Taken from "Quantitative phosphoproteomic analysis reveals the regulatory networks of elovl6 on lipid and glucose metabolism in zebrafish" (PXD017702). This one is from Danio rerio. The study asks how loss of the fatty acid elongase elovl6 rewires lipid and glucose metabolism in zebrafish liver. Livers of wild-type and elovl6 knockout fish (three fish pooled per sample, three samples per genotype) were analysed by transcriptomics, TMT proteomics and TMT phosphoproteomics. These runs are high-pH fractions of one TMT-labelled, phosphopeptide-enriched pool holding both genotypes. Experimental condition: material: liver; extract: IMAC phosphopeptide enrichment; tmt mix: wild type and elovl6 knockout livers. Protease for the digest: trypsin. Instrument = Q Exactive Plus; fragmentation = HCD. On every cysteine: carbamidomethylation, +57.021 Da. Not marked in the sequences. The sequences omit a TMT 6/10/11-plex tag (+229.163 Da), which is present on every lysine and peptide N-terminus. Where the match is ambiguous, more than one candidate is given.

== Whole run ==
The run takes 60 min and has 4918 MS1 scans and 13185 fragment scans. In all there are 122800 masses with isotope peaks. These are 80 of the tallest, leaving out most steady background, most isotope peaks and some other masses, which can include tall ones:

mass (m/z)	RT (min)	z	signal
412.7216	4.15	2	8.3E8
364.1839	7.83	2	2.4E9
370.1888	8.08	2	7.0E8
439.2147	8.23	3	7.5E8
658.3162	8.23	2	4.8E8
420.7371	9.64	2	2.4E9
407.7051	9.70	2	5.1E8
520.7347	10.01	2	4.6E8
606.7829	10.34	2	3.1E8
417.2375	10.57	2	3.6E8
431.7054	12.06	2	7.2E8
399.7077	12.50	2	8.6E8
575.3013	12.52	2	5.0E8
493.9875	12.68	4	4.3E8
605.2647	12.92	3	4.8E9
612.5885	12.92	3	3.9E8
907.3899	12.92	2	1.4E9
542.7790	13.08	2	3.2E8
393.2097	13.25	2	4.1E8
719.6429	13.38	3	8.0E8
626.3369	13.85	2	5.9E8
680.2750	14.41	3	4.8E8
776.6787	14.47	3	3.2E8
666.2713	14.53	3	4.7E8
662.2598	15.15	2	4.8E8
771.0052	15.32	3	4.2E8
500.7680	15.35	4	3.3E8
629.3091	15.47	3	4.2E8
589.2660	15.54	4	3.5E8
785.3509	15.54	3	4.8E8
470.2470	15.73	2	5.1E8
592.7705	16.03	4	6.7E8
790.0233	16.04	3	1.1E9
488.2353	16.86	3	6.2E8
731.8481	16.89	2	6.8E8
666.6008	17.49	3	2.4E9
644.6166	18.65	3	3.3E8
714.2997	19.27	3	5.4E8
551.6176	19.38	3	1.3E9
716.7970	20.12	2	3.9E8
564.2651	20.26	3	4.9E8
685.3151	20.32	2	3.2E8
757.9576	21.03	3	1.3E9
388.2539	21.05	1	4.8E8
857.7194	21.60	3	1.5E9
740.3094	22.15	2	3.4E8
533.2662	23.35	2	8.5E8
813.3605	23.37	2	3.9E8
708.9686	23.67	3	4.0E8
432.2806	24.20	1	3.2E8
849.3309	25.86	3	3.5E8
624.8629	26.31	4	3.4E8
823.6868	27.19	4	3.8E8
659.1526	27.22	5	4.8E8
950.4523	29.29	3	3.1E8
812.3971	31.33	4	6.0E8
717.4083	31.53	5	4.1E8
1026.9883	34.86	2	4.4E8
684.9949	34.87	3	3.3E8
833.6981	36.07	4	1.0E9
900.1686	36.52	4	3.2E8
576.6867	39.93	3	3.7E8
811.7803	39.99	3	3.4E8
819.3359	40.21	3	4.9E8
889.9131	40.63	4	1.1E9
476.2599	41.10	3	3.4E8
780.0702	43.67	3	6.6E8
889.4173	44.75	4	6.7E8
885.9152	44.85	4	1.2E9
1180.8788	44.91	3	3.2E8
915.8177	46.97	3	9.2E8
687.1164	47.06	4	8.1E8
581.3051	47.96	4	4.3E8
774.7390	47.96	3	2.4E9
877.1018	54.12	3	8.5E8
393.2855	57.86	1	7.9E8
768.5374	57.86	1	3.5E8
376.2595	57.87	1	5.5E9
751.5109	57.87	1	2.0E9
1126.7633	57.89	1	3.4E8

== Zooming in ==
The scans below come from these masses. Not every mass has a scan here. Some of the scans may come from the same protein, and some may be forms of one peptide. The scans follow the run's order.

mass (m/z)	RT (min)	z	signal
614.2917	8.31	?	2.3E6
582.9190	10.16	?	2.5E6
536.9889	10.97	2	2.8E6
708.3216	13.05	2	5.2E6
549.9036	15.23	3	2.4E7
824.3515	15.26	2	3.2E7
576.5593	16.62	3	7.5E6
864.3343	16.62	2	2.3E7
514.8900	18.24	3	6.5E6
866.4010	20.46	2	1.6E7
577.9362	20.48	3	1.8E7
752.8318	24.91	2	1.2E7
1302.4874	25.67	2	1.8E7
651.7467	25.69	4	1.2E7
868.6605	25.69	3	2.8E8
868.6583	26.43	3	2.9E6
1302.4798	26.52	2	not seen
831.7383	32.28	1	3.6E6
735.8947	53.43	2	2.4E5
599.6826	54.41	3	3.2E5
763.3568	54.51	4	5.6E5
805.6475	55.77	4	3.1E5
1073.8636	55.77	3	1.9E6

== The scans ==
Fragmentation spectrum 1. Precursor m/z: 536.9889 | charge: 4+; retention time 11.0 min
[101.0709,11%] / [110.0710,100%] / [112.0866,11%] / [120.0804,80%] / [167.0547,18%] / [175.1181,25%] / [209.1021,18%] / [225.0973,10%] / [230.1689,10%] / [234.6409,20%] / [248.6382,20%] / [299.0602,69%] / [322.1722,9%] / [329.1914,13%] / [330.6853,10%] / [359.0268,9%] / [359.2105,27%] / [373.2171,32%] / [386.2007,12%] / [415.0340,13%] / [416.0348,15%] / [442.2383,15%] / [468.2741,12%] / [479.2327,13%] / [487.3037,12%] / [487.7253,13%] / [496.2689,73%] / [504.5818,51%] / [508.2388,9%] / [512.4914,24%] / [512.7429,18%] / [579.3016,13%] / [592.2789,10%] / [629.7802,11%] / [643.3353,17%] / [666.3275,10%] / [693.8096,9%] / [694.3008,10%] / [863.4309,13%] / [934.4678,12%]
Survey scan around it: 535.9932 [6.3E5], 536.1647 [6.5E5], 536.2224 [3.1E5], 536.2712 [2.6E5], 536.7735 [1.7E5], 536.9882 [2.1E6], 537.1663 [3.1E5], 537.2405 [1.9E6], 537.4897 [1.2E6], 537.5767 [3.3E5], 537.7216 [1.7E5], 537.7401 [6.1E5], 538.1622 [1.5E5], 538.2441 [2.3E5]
Top hit: no confident match

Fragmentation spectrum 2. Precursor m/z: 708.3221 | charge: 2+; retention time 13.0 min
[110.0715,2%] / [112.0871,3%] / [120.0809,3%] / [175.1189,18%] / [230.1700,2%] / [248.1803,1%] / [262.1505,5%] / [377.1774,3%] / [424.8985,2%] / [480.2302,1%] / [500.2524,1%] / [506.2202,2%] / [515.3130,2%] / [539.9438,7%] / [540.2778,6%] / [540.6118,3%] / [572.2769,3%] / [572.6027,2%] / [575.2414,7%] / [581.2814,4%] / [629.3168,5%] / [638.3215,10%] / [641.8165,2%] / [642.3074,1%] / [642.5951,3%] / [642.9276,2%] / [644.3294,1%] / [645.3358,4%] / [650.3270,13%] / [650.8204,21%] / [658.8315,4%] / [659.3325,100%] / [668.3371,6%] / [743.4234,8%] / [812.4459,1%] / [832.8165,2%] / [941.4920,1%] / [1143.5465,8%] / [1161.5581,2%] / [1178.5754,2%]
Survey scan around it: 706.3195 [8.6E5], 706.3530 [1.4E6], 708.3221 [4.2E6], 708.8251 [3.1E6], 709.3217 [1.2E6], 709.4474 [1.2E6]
Top hit: ERLDS[+79.9663]ESDR
Conf.: 0.99
Lower-ranked matches: none
Labelled peaks: 659.3325 -> p-H3PO4++, 175.1189 -> y1, 743.4234 -> b4, 1143.5465 -> b8-H3PO4, 575.2414 -> y5-H3PO4, 112.0871 -> immonium R-NH3, 377.1774 -> y3, 572.2769 -> b8-H3PO4++, 230.1700 -> whole tag, 506.2202 -> y4, 515.3130 -> b2, 812.4459 -> b5-H3PO4, 480.2302 -> y8-H3PO4++, 941.4920 -> b6-H3PO4

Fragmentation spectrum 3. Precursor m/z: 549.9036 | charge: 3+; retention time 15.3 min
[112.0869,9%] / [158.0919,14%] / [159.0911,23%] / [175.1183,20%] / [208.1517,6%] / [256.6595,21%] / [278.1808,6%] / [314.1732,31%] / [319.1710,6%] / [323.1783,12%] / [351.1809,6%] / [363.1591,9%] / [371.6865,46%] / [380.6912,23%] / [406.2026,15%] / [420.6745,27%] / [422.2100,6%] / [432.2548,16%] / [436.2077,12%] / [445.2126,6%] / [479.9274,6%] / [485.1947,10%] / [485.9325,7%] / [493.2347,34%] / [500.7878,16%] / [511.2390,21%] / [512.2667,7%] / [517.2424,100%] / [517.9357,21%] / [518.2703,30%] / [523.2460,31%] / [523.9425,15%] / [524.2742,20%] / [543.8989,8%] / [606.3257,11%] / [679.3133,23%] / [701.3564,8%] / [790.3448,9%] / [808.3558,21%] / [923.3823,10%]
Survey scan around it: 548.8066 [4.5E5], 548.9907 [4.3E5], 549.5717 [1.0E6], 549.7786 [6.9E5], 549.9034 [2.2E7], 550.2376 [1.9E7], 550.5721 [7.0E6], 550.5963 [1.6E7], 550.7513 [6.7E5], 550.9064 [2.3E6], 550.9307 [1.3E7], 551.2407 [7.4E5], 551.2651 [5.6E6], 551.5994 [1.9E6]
Top hit: RGS[+79.9663]DDEWSSSGR
Conf.: 0.99
Lower-ranked matches: none
Labelled peaks: 517.2424 -> p-H3PO4+++, 371.6865 -> b5-H3PO4++, 493.2347 -> y5, 314.1732 -> b4-H3PO4++, 420.6745 -> b5++, 679.3133 -> y6, 159.0911 -> immonium W, 256.6595 -> b3-H3PO4++, 808.3558 -> y7, 175.1183 -> y1, 406.2026 -> y4, 158.0919 -> y1-NH3, 436.2077 -> b6-H3PO4++, 485.1947 -> b6++, 923.3823 -> y8, 363.1591 -> b4++, 790.3448 -> y7-H2O, 112.0869 -> immonium R-NH3, 543.8989 -> p-H2O+++, 319.1710 -> y3

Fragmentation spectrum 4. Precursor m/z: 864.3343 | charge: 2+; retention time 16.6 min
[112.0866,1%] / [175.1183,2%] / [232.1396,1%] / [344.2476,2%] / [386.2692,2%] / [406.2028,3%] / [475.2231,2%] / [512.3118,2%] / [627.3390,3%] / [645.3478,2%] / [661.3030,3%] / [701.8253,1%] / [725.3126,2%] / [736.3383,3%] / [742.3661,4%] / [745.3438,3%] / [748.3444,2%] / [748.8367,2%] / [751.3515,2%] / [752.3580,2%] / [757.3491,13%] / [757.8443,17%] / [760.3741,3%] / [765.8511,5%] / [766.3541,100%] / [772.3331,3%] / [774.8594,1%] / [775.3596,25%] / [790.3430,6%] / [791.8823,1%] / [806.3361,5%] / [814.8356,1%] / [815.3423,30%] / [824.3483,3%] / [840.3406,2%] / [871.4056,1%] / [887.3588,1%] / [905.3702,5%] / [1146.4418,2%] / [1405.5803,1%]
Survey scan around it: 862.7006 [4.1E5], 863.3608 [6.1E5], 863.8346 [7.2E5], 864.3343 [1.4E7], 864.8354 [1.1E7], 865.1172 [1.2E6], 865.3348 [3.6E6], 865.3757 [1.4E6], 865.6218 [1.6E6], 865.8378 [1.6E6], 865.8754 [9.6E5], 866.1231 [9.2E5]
Top hit: RGS[+79.9663]DDEWS[+79.9663]SSGR
Conf.: 0.85
Lower-ranked matches: RGS[+79.9663]DDEWSSS[+79.9663]GR (confidence 0.05); RGS[+79.9663]DDEWSS[+79.9663]SGR (confidence 0.05)
Labelled peaks for the leading candidate: 815.3423 -> p-H3PO4++, 790.3430 -> y7-H3PO4, 905.3702 -> y8-H3PO4, 742.3661 -> b5-H3PO4, 627.3390 -> b4-H3PO4, 406.2028 -> y4, 661.3030 -> y6-H3PO4, 175.1183 -> y1, 512.3118 -> b3-H3PO4, 840.3406 -> b5, 386.2692 -> b1, 725.3126 -> b4, 475.2231 -> y5-H3PO4, 232.1396 -> y2, 112.0866 -> immonium R-NH3, 871.4056 -> b6-H3PO4

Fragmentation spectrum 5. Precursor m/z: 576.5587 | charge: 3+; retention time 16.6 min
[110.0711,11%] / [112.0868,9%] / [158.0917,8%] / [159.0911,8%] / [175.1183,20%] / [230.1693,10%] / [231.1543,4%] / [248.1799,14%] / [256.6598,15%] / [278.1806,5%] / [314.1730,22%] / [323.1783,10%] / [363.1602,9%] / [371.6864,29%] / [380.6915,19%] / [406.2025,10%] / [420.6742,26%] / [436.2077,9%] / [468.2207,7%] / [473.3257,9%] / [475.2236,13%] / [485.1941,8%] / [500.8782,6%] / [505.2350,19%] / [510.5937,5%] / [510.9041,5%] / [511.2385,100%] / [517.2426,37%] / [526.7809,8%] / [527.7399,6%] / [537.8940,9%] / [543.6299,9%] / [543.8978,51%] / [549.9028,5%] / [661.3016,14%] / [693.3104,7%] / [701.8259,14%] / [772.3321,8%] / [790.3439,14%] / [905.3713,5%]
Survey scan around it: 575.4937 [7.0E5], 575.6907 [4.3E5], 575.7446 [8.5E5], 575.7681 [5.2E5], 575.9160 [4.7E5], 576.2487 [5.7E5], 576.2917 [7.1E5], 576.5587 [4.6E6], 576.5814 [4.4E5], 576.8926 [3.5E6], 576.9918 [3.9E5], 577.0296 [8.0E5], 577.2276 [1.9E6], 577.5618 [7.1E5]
Against scan 3, the neutral mass is about 79.97 Da heavier. The peaks in common include scan 3's b4++, b5++, b6++, y1 and y4.
Top hit: RGS[+79.9663]DDEWS[+79.9663]SSGR
Conf.: 0.85
Lower-ranked matches: RGS[+79.9663]DDEWSS[+79.9663]SGR (confidence 0.05)
Labelled peaks for the leading candidate: 543.8978 -> p-H3PO4+++, 371.6864 -> b5-H3PO4++, 420.6742 -> b5++, 314.1730 -> b4-H3PO4++, 175.1183 -> y1, 256.6598 -> b3-H3PO4++, 661.3016 -> y6-H3PO4, 790.3439 -> y7-H3PO4, 475.2236 -> y5-H3PO4, 230.1693 -> whole tag, 406.2025 -> y4, 363.1602 -> b4++, 112.0868 -> immonium R-NH3, 436.2077 -> b6-H3PO4++, 158.0917 -> y1-NH3, 159.0911 -> immonium W, 485.1941 -> b6++, 905.3713 -> y8-H3PO4

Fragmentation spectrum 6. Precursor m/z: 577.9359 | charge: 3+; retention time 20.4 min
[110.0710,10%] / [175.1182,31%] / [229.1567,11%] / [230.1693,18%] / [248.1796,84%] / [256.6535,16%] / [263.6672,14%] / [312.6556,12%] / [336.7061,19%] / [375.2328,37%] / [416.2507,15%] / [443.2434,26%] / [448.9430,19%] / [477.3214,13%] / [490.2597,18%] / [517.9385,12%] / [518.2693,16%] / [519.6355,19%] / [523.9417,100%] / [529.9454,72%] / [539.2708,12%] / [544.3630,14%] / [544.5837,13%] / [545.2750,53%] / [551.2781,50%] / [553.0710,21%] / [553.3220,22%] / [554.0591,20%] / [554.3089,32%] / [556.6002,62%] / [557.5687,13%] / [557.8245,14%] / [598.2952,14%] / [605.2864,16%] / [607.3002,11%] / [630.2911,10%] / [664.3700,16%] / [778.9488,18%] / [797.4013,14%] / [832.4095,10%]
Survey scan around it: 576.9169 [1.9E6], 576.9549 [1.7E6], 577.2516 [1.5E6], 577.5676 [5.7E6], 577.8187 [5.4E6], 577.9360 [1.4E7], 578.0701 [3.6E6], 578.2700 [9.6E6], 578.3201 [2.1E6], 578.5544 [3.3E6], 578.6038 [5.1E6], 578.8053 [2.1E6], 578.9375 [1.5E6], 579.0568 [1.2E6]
Top hit: ARS[+79.9663]M[+15.9949]ENLDDISR
Conf.: 0.99
Lower-ranked matches: none
Labelled peaks: 556.6002 -> p-CH4SO+++, 545.2750 -> p-H3PO4+++, 375.2328 -> y3, 175.1182 -> y1, 490.2597 -> y4, 230.1693 -> whole tag, 605.2864 -> y5, 263.6672 -> b3-H3PO4++, 312.6556 -> b3++, 229.1567 -> b2++, 630.2911 -> b9-H3PO4++, 832.4095 -> y7

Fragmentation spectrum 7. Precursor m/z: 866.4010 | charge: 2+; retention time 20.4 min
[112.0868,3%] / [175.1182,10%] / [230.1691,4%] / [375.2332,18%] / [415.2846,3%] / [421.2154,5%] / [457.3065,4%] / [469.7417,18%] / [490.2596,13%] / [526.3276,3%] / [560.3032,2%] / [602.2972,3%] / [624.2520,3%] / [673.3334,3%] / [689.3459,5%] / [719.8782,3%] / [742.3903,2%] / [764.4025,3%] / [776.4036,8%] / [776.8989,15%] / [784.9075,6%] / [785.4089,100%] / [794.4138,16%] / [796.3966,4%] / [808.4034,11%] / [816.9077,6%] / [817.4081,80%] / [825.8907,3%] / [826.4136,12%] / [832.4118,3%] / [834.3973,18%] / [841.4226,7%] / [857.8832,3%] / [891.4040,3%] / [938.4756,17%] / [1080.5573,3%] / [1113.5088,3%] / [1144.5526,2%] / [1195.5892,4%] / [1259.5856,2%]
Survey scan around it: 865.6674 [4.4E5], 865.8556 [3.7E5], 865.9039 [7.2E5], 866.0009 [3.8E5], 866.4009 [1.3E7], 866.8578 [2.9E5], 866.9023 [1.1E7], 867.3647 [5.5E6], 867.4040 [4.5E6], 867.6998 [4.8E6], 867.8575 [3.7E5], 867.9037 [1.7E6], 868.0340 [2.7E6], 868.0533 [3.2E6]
The same neutral mass as scan 6, at another charge and at about the same time. The peaks in common include that scan's y1, y3, y4 and y7.
Top hit: ARS[+79.9663]M[+15.9949]ENLDDISR
Conf.: 0.99
Lower-ranked matches: none
Labelled peaks: 817.4081 -> p-H3PO4++, 834.3973 -> p-CH4SO++, 375.2332 -> y3, 490.2596 -> y4, 175.1182 -> y1, 457.3065 -> b2, 230.1691 -> whole tag, 526.3276 -> b3-H3PO4, 832.4118 -> y7, 112.0868 -> immonium R-NH3, 857.8832 -> p-NH3++, 1259.5856 -> b9-H3PO4, 1144.5526 -> b8-H3PO4

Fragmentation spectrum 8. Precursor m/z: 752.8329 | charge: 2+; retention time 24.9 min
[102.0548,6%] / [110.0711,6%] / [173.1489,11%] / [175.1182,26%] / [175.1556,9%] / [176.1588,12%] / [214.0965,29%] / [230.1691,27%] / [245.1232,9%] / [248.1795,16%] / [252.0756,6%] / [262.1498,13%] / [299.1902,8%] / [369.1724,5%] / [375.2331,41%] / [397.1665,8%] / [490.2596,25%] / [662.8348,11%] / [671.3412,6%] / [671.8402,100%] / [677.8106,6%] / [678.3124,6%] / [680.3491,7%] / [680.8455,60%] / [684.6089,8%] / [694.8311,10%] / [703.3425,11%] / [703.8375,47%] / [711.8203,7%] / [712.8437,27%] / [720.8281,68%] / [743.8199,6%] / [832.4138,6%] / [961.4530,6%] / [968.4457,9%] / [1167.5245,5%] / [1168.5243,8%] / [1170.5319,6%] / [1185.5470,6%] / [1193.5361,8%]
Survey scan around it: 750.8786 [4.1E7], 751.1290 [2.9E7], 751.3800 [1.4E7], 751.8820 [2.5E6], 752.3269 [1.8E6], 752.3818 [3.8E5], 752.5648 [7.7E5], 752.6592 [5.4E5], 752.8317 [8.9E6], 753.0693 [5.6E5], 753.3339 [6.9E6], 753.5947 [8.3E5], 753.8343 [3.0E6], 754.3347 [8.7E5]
Relative to scan 6, this peptide measures about 227.13 Da lighter. Shared peaks include that scan's y1, y3, y4 and y7.
Top hit: S[+79.9663]M[+15.9949]ENLDDISR
Conf.: 0.99
Lower-ranked matches: none
Labelled peaks: 720.8281 -> p-CH4SO++, 703.8375 -> p-H3PO4++, 375.2331 -> y3, 230.1691 -> whole tag, 175.1182 -> y1, 490.2596 -> y4, 262.1498 -> y2, 245.1232 -> y2-NH3, 397.1665 -> b1, 102.0548 -> immonium E, 832.4138 -> y7, 961.4530 -> y8, 743.8199 -> p-H2O++, 369.1724 -> a1

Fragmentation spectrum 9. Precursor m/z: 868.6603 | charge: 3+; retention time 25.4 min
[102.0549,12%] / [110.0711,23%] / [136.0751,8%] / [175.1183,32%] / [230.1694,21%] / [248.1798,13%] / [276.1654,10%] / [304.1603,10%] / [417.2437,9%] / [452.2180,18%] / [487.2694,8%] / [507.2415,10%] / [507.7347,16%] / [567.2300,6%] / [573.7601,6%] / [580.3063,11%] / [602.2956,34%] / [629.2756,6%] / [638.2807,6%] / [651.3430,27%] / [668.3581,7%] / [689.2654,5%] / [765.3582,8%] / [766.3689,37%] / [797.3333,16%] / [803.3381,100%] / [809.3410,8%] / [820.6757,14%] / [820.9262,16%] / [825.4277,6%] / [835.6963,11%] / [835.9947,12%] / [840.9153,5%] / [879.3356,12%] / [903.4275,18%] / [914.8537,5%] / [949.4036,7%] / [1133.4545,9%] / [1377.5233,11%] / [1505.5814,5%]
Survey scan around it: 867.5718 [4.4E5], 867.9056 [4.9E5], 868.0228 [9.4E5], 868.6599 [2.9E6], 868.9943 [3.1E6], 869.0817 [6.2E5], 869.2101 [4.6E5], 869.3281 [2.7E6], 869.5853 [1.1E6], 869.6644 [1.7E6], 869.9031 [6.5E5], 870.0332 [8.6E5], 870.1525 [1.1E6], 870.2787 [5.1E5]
Top hit: GAEDYS[+79.9663]DS[+79.9663]DEDQHDAYLER
Conf.: 0.99
Lower-ranked matches: none
Labelled peaks: 766.3689 -> y6, 602.2956 -> b4, 175.1183 -> y1, 651.3430 -> y5, 110.0711 -> immonium H, 230.1694 -> whole tag, 903.4275 -> y7, 452.2180 -> y7++, 507.7347 -> y8-NH3++, 102.0549 -> immonium E, 835.9947 -> p-H3PO4+++, 580.3063 -> y4, 507.2415 -> y8-H2O++, 304.1603 -> y2, 417.2437 -> y3, 136.0751 -> immonium Y, 487.2694 -> b3, 765.3582 -> b5, 949.4036 -> b7-H3PO4, 573.7601 -> y9++, 638.2807 -> y10++, 629.2756 -> y10-H2O++

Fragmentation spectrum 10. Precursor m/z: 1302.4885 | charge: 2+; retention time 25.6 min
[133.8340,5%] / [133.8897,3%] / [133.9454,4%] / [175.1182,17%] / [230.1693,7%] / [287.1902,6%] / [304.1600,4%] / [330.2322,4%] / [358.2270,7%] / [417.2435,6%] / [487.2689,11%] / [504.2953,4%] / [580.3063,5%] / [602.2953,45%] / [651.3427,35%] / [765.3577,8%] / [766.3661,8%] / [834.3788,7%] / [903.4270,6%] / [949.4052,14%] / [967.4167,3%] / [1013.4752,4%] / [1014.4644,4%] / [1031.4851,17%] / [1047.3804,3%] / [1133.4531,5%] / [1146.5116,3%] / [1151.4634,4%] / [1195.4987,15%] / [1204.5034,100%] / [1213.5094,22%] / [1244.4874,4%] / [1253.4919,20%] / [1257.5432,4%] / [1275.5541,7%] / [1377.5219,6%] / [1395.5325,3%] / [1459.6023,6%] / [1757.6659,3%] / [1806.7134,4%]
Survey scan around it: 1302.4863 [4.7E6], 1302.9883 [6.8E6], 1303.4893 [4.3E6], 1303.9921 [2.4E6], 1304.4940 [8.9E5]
The same neutral mass as scan 9, in a different charge state and at about the same time. The peaks in common include that scan's b5, y1, y2, y3, y4, y5, y6 and y7.
Top hit: GAEDYS[+79.9663]DS[+79.9663]DEDQHDAYLER
Conf.: 0.99
Lower-ranked matches: none
Labelled peaks: 602.2953 -> b4, 651.3427 -> y5, 1253.4919 -> p-H3PO4++, 1031.4851 -> y8, 175.1182 -> y1, 949.4052 -> b7-H3PO4, 487.2689 -> b3, 766.3661 -> y6, 765.3577 -> b5, 834.3788 -> b6-H3PO4, 230.1693 -> whole tag, 1275.5541 -> y10, 358.2270 -> b2, 1459.6023 -> y12-H3PO4, 417.2435 -> y3, 287.1902 -> b1, 903.4270 -> y7, 580.3063 -> y4, 1014.4644 -> y8-NH3, 304.1600 -> y2, 330.2322 -> a2, 1013.4752 -> y8-H2O, 1257.5432 -> y10-H2O, 1146.5116 -> y9, 1047.3804 -> b7

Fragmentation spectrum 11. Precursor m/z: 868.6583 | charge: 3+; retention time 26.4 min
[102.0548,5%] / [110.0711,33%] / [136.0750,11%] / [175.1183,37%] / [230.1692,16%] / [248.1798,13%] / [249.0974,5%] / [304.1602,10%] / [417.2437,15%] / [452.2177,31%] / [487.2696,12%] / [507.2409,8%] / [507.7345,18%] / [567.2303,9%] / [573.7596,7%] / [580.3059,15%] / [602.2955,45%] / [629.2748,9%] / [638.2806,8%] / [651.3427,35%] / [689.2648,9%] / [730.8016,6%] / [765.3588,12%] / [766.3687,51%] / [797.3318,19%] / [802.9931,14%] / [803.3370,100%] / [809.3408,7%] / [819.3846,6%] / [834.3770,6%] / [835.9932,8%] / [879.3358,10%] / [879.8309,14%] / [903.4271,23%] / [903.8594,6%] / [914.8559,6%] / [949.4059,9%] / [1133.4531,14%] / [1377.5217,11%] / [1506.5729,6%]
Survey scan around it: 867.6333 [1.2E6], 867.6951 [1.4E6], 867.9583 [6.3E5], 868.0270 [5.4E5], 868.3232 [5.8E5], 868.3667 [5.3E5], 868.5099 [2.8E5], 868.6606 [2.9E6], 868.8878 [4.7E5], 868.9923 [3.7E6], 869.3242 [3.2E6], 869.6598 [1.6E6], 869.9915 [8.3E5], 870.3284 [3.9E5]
The same precursor as scan 9. Recurring here: scan 9's y3, y4, y5, y6, y7, y7++, y9++ and y10++.
Top hit: GAEDYS[+79.9663]DS[+79.9663]DEDQHDAYLER
Conf.: 0.99
Lower-ranked matches: none
Labelled peaks: 766.3687 -> y6, 602.2955 -> b4, 175.1183 -> y1, 651.3427 -> y5, 110.0711 -> immonium H, 452.2177 -> y7++, 903.4271 -> y7, 507.7345 -> y8-NH3++, 230.1692 -> whole tag, 417.2437 -> y3, 580.3059 -> y4, 487.2696 -> b3, 765.3588 -> b5, 136.0750 -> immonium Y, 304.1602 -> y2, 949.4059 -> b7-H3PO4, 629.2748 -> y10-H2O++, 507.2409 -> y8-H2O++, 835.9932 -> p-H3PO4+++, 638.2806 -> y10++, 573.7596 -> y9++, 834.3770 -> b6-H3PO4, 102.0548 -> immonium E

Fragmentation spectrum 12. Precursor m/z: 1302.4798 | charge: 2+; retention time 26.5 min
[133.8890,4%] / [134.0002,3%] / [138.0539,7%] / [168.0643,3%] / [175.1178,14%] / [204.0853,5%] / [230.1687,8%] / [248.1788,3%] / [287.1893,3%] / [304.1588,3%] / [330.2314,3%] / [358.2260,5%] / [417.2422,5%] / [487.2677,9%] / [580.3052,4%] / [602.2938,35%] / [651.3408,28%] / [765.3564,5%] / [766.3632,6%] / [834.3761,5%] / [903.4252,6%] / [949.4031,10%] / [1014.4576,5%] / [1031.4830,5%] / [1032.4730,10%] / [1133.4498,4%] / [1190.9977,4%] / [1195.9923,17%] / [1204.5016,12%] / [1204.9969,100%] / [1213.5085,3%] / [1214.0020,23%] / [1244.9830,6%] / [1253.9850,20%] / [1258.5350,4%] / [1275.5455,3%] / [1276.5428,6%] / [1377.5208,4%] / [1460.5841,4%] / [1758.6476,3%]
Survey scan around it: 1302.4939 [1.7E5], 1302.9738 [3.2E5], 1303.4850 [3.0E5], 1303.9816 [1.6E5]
Same neutral mass as scan 11, in a different charge state and at about the same time. Recurring here: scan 11's b5, y1, y2, y3, y4, y5, y6 and y7.
Top hit: GAEDYS[+79.9663]DS[+79.9663]DEDQHDAYLER
Conf.: 0.90
Lower-ranked matches: none
Labelled peaks: 602.2938 -> b4, 651.3408 -> y5, 175.1178 -> y1, 949.4031 -> b7-H3PO4, 487.2677 -> b3, 230.1687 -> whole tag, 766.3632 -> y6, 903.4252 -> y7, 765.3564 -> b5, 1031.4830 -> y8, 834.3761 -> b6-H3PO4, 358.2260 -> b2, 1014.4576 -> y8-NH3, 417.2422 -> y3, 580.3052 -> y4, 1258.5350 -> y10-NH3, 304.1588 -> y2, 330.2314 -> a2, 287.1893 -> b1, 1275.5455 -> y10

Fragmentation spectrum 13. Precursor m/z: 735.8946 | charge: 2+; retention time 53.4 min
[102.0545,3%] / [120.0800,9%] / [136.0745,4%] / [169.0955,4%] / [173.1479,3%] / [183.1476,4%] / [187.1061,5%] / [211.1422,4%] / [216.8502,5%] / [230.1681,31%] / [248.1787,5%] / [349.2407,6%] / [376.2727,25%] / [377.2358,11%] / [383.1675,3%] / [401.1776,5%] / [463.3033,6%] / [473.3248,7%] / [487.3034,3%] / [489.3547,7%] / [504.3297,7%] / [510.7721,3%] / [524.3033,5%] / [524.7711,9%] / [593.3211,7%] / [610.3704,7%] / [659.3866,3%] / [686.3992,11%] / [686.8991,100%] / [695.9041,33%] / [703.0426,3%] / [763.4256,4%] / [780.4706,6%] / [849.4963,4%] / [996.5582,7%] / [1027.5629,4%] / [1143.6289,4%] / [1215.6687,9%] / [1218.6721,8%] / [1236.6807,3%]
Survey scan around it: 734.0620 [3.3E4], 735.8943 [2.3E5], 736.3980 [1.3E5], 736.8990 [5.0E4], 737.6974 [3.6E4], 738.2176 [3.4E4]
Top hit: FFS[+79.9663]GIFSK
Conf.: 0.99
Lower-ranked matches: none
Labelled peaks: 686.8991 -> p-H3PO4++, 230.1681 -> whole tag, 376.2727 -> y1, 377.2358 -> b1, 120.0800 -> immonium F, 593.3211 -> b3-H3PO4, 610.3704 -> y3, 996.5582 -> y7-H3PO4, 463.3033 -> y2, 349.2407 -> a1, 780.4706 -> y5, 524.3033 -> b2, 763.4256 -> b5-H3PO4, 849.4963 -> y6-H3PO4

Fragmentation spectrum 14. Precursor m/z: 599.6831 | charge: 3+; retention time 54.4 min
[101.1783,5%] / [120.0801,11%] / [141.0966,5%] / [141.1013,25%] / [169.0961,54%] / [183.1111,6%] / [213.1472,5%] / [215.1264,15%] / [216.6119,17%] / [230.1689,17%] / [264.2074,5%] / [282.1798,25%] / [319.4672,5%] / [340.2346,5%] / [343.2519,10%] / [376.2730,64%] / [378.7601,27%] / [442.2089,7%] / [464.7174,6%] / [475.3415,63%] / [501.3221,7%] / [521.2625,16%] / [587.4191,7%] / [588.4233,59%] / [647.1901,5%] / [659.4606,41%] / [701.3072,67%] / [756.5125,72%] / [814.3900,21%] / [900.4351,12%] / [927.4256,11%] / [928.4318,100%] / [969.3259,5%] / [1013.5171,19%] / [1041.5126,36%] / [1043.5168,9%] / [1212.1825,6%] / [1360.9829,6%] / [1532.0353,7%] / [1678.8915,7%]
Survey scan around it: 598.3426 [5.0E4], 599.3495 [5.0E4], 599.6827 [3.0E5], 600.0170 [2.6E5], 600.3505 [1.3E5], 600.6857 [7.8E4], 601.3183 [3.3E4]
Top hit: IY[+79.9663]DLNIPALVK
Conf.: 0.50
Lower-ranked matches: LY[+79.9663]DLNLPALVK (confidence 0.50)
Labelled peaks for the leading candidate: 928.4318 -> b5, 756.5125 -> y5, 701.3072 -> b3, 376.2730 -> y1, 475.3415 -> y2, 588.4233 -> y3, 169.0961 -> internal PA, 659.4606 -> y4, 1041.5126 -> b6, 378.7601 -> y5++, 141.1013 -> internal PA-CO, 282.1798 -> internal IPA, 814.3900 -> b4, 1013.5171 -> a6, 230.1689 -> whole tag, 900.4351 -> a5, 343.2519 -> b1

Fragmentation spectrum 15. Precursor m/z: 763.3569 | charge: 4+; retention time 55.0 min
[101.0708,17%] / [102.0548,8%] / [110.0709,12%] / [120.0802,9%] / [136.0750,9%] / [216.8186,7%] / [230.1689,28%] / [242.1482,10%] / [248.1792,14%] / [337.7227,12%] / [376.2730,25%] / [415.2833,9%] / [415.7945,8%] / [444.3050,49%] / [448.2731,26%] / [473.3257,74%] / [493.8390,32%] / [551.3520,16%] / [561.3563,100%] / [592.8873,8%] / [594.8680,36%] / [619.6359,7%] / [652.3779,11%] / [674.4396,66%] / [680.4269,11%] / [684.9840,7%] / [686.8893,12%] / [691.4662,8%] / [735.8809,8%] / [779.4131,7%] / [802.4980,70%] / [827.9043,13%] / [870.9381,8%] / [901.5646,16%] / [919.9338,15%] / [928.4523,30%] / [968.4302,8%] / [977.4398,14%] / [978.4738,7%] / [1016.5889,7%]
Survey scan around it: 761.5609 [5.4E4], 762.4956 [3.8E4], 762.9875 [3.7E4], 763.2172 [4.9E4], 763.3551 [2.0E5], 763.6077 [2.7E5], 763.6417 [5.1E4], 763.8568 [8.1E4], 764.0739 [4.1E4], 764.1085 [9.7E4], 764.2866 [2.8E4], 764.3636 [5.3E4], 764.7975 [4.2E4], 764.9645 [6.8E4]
Top hit: FALLQVDS[+79.9663]DS[+79.9663]DS[+79.9663]DSDVGKPK
Conf.: 0.90
Lower-ranked matches: none
Labelled peaks: 561.3563 -> b3, 473.3257 -> y2, 802.4980 -> b5, 674.4396 -> b4, 444.3050 -> y4++, 594.8680 -> y7++, 493.8390 -> y5++, 230.1689 -> whole tag, 448.2731 -> b2, 376.2730 -> y1, 101.0708 -> immonium Q, 901.5646 -> b6, 551.3520 -> y6++, 827.9043 -> y11-H3PO4++, 686.8893 -> y9-H3PO4++, 652.3779 -> y8++, 242.1482 -> internal LQ, 415.2833 -> internal GK, 120.0802 -> immonium F, 415.7945 -> y3++, 735.8809 -> y9++, 1016.5889 -> b7

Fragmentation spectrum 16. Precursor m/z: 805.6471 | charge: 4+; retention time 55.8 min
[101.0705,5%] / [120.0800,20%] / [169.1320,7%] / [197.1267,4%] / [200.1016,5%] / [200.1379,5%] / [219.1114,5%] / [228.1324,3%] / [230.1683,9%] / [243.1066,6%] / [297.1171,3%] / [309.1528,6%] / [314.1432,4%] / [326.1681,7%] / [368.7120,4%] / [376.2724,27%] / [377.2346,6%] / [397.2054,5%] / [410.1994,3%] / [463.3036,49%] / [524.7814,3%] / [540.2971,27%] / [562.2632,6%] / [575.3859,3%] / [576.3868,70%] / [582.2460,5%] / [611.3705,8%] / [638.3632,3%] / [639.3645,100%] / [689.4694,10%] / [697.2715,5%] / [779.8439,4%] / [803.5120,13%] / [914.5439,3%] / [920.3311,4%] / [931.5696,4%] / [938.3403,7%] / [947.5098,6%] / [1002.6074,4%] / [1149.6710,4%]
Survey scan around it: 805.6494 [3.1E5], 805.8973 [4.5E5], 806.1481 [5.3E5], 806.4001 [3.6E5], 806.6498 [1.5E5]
Top hit: FYVPPNTGDDGS[+79.9663]DPVEAFAQNILSK
Conf.: 0.90
Lower-ranked matches: FYVPPNT[+79.9663]GDDGSDPVEAFAQNILSK (confidence 0.05)
Labelled peaks for the leading candidate: 639.3645 -> b3, 576.3868 -> y3, 463.3036 -> y2, 540.2971 -> b2, 376.2724 -> y1, 120.0800 -> immonium F, 803.5120 -> y5, 689.4694 -> y4, 230.1683 -> whole tag, 611.3705 -> a3, 326.1681 -> internal PVE, 169.1320 -> internal VP-CO, 947.5098 -> b6, 309.1528 -> internal PPN, 243.1066 -> internal QN, 377.2346 -> b1, 200.1016 -> internal AQ, 397.2054 -> internal PVEA, 219.1114 -> internal AF, 582.2460 -> internal PPNTGD, 200.1379 -> internal NI-CO, 101.0705 -> immonium Q, 314.1432 -> internal AQN, 1002.6074 -> y7, 197.1267 -> internal VP, 931.5696 -> y6, 1149.6710 -> y8, 410.1994 -> internal PPNT, 914.5439 -> y6-NH3, 228.1324 -> internal NI

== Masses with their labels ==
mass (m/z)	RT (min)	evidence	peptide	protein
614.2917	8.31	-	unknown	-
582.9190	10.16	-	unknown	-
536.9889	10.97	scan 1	unknown	-
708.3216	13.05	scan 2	ERLDS[+79.9663]ESDR	lsr
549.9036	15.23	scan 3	RGS[+79.9663]DDEWSSSGR	lsr
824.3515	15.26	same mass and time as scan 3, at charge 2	RGS[+79.9663]DDEWSSSGR	lsr
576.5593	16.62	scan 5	RGS[+79.9663]DDEWS[+79.9663]SSGR (site uncertain)	lsr
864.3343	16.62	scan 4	RGS[+79.9663]DDEWS[+79.9663]SSGR (site uncertain)	lsr
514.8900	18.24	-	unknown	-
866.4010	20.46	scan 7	ARS[+79.9663]M[+15.9949]ENLDDISR	lsr
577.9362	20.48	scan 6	ARS[+79.9663]M[+15.9949]ENLDDISR	lsr
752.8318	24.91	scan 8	S[+79.9663]M[+15.9949]ENLDDISR	lsr
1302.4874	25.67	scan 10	GAEDYS[+79.9663]DS[+79.9663]DEDQHDAYLER	ssrp1a
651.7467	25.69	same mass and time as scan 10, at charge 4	GAEDYS[+79.9663]DS[+79.9663]DEDQHDAYLER	ssrp1a
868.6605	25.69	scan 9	GAEDYS[+79.9663]DS[+79.9663]DEDQHDAYLER	ssrp1a
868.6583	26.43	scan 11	GAEDYS[+79.9663]DS[+79.9663]DEDQHDAYLER	ssrp1a
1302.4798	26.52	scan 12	GAEDYS[+79.9663]DS[+79.9663]DEDQHDAYLER	ssrp1a
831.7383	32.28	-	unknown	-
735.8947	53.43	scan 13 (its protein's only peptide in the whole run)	FFS[+79.9663]GIFSK	agap1 (rests on one peptide)
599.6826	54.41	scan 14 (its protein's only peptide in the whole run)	IY[+79.9663]DLNIPALVK (I or L uncertain)	nck2a (rests on one peptide)
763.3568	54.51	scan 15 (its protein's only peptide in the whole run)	FALLQVDS[+79.9663]DS[+79.9663]DS[+79.9663]DSDVGKPK	gkap1 (rests on one peptide)
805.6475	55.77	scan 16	FYVPPNTGDDGS[+79.9663]DPVEAFAQNILSK (site uncertain)	ssrp1a
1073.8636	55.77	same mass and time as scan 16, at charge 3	FYVPPNTGDDGS[+79.9663]DPVEAFAQNILSK (site uncertain)	ssrp1a

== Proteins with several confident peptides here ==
- Scans 2, 3, 4, 5, 6, 7 and 8: 4 peptides of Lipolysis-stimulated lipoprotein receptor (lsr, A0A0R4IPT5). These scans cover residues 419-430, 452-463 and 543-551 of its 618 residues.
- Scans 9, 10, 11, 12 and 16: 2 peptides of FACT complex subunit SSRP1 (ssrp1a, F1QEB4). These scans cover residues 165-189 and 437-455 of its 705 residues.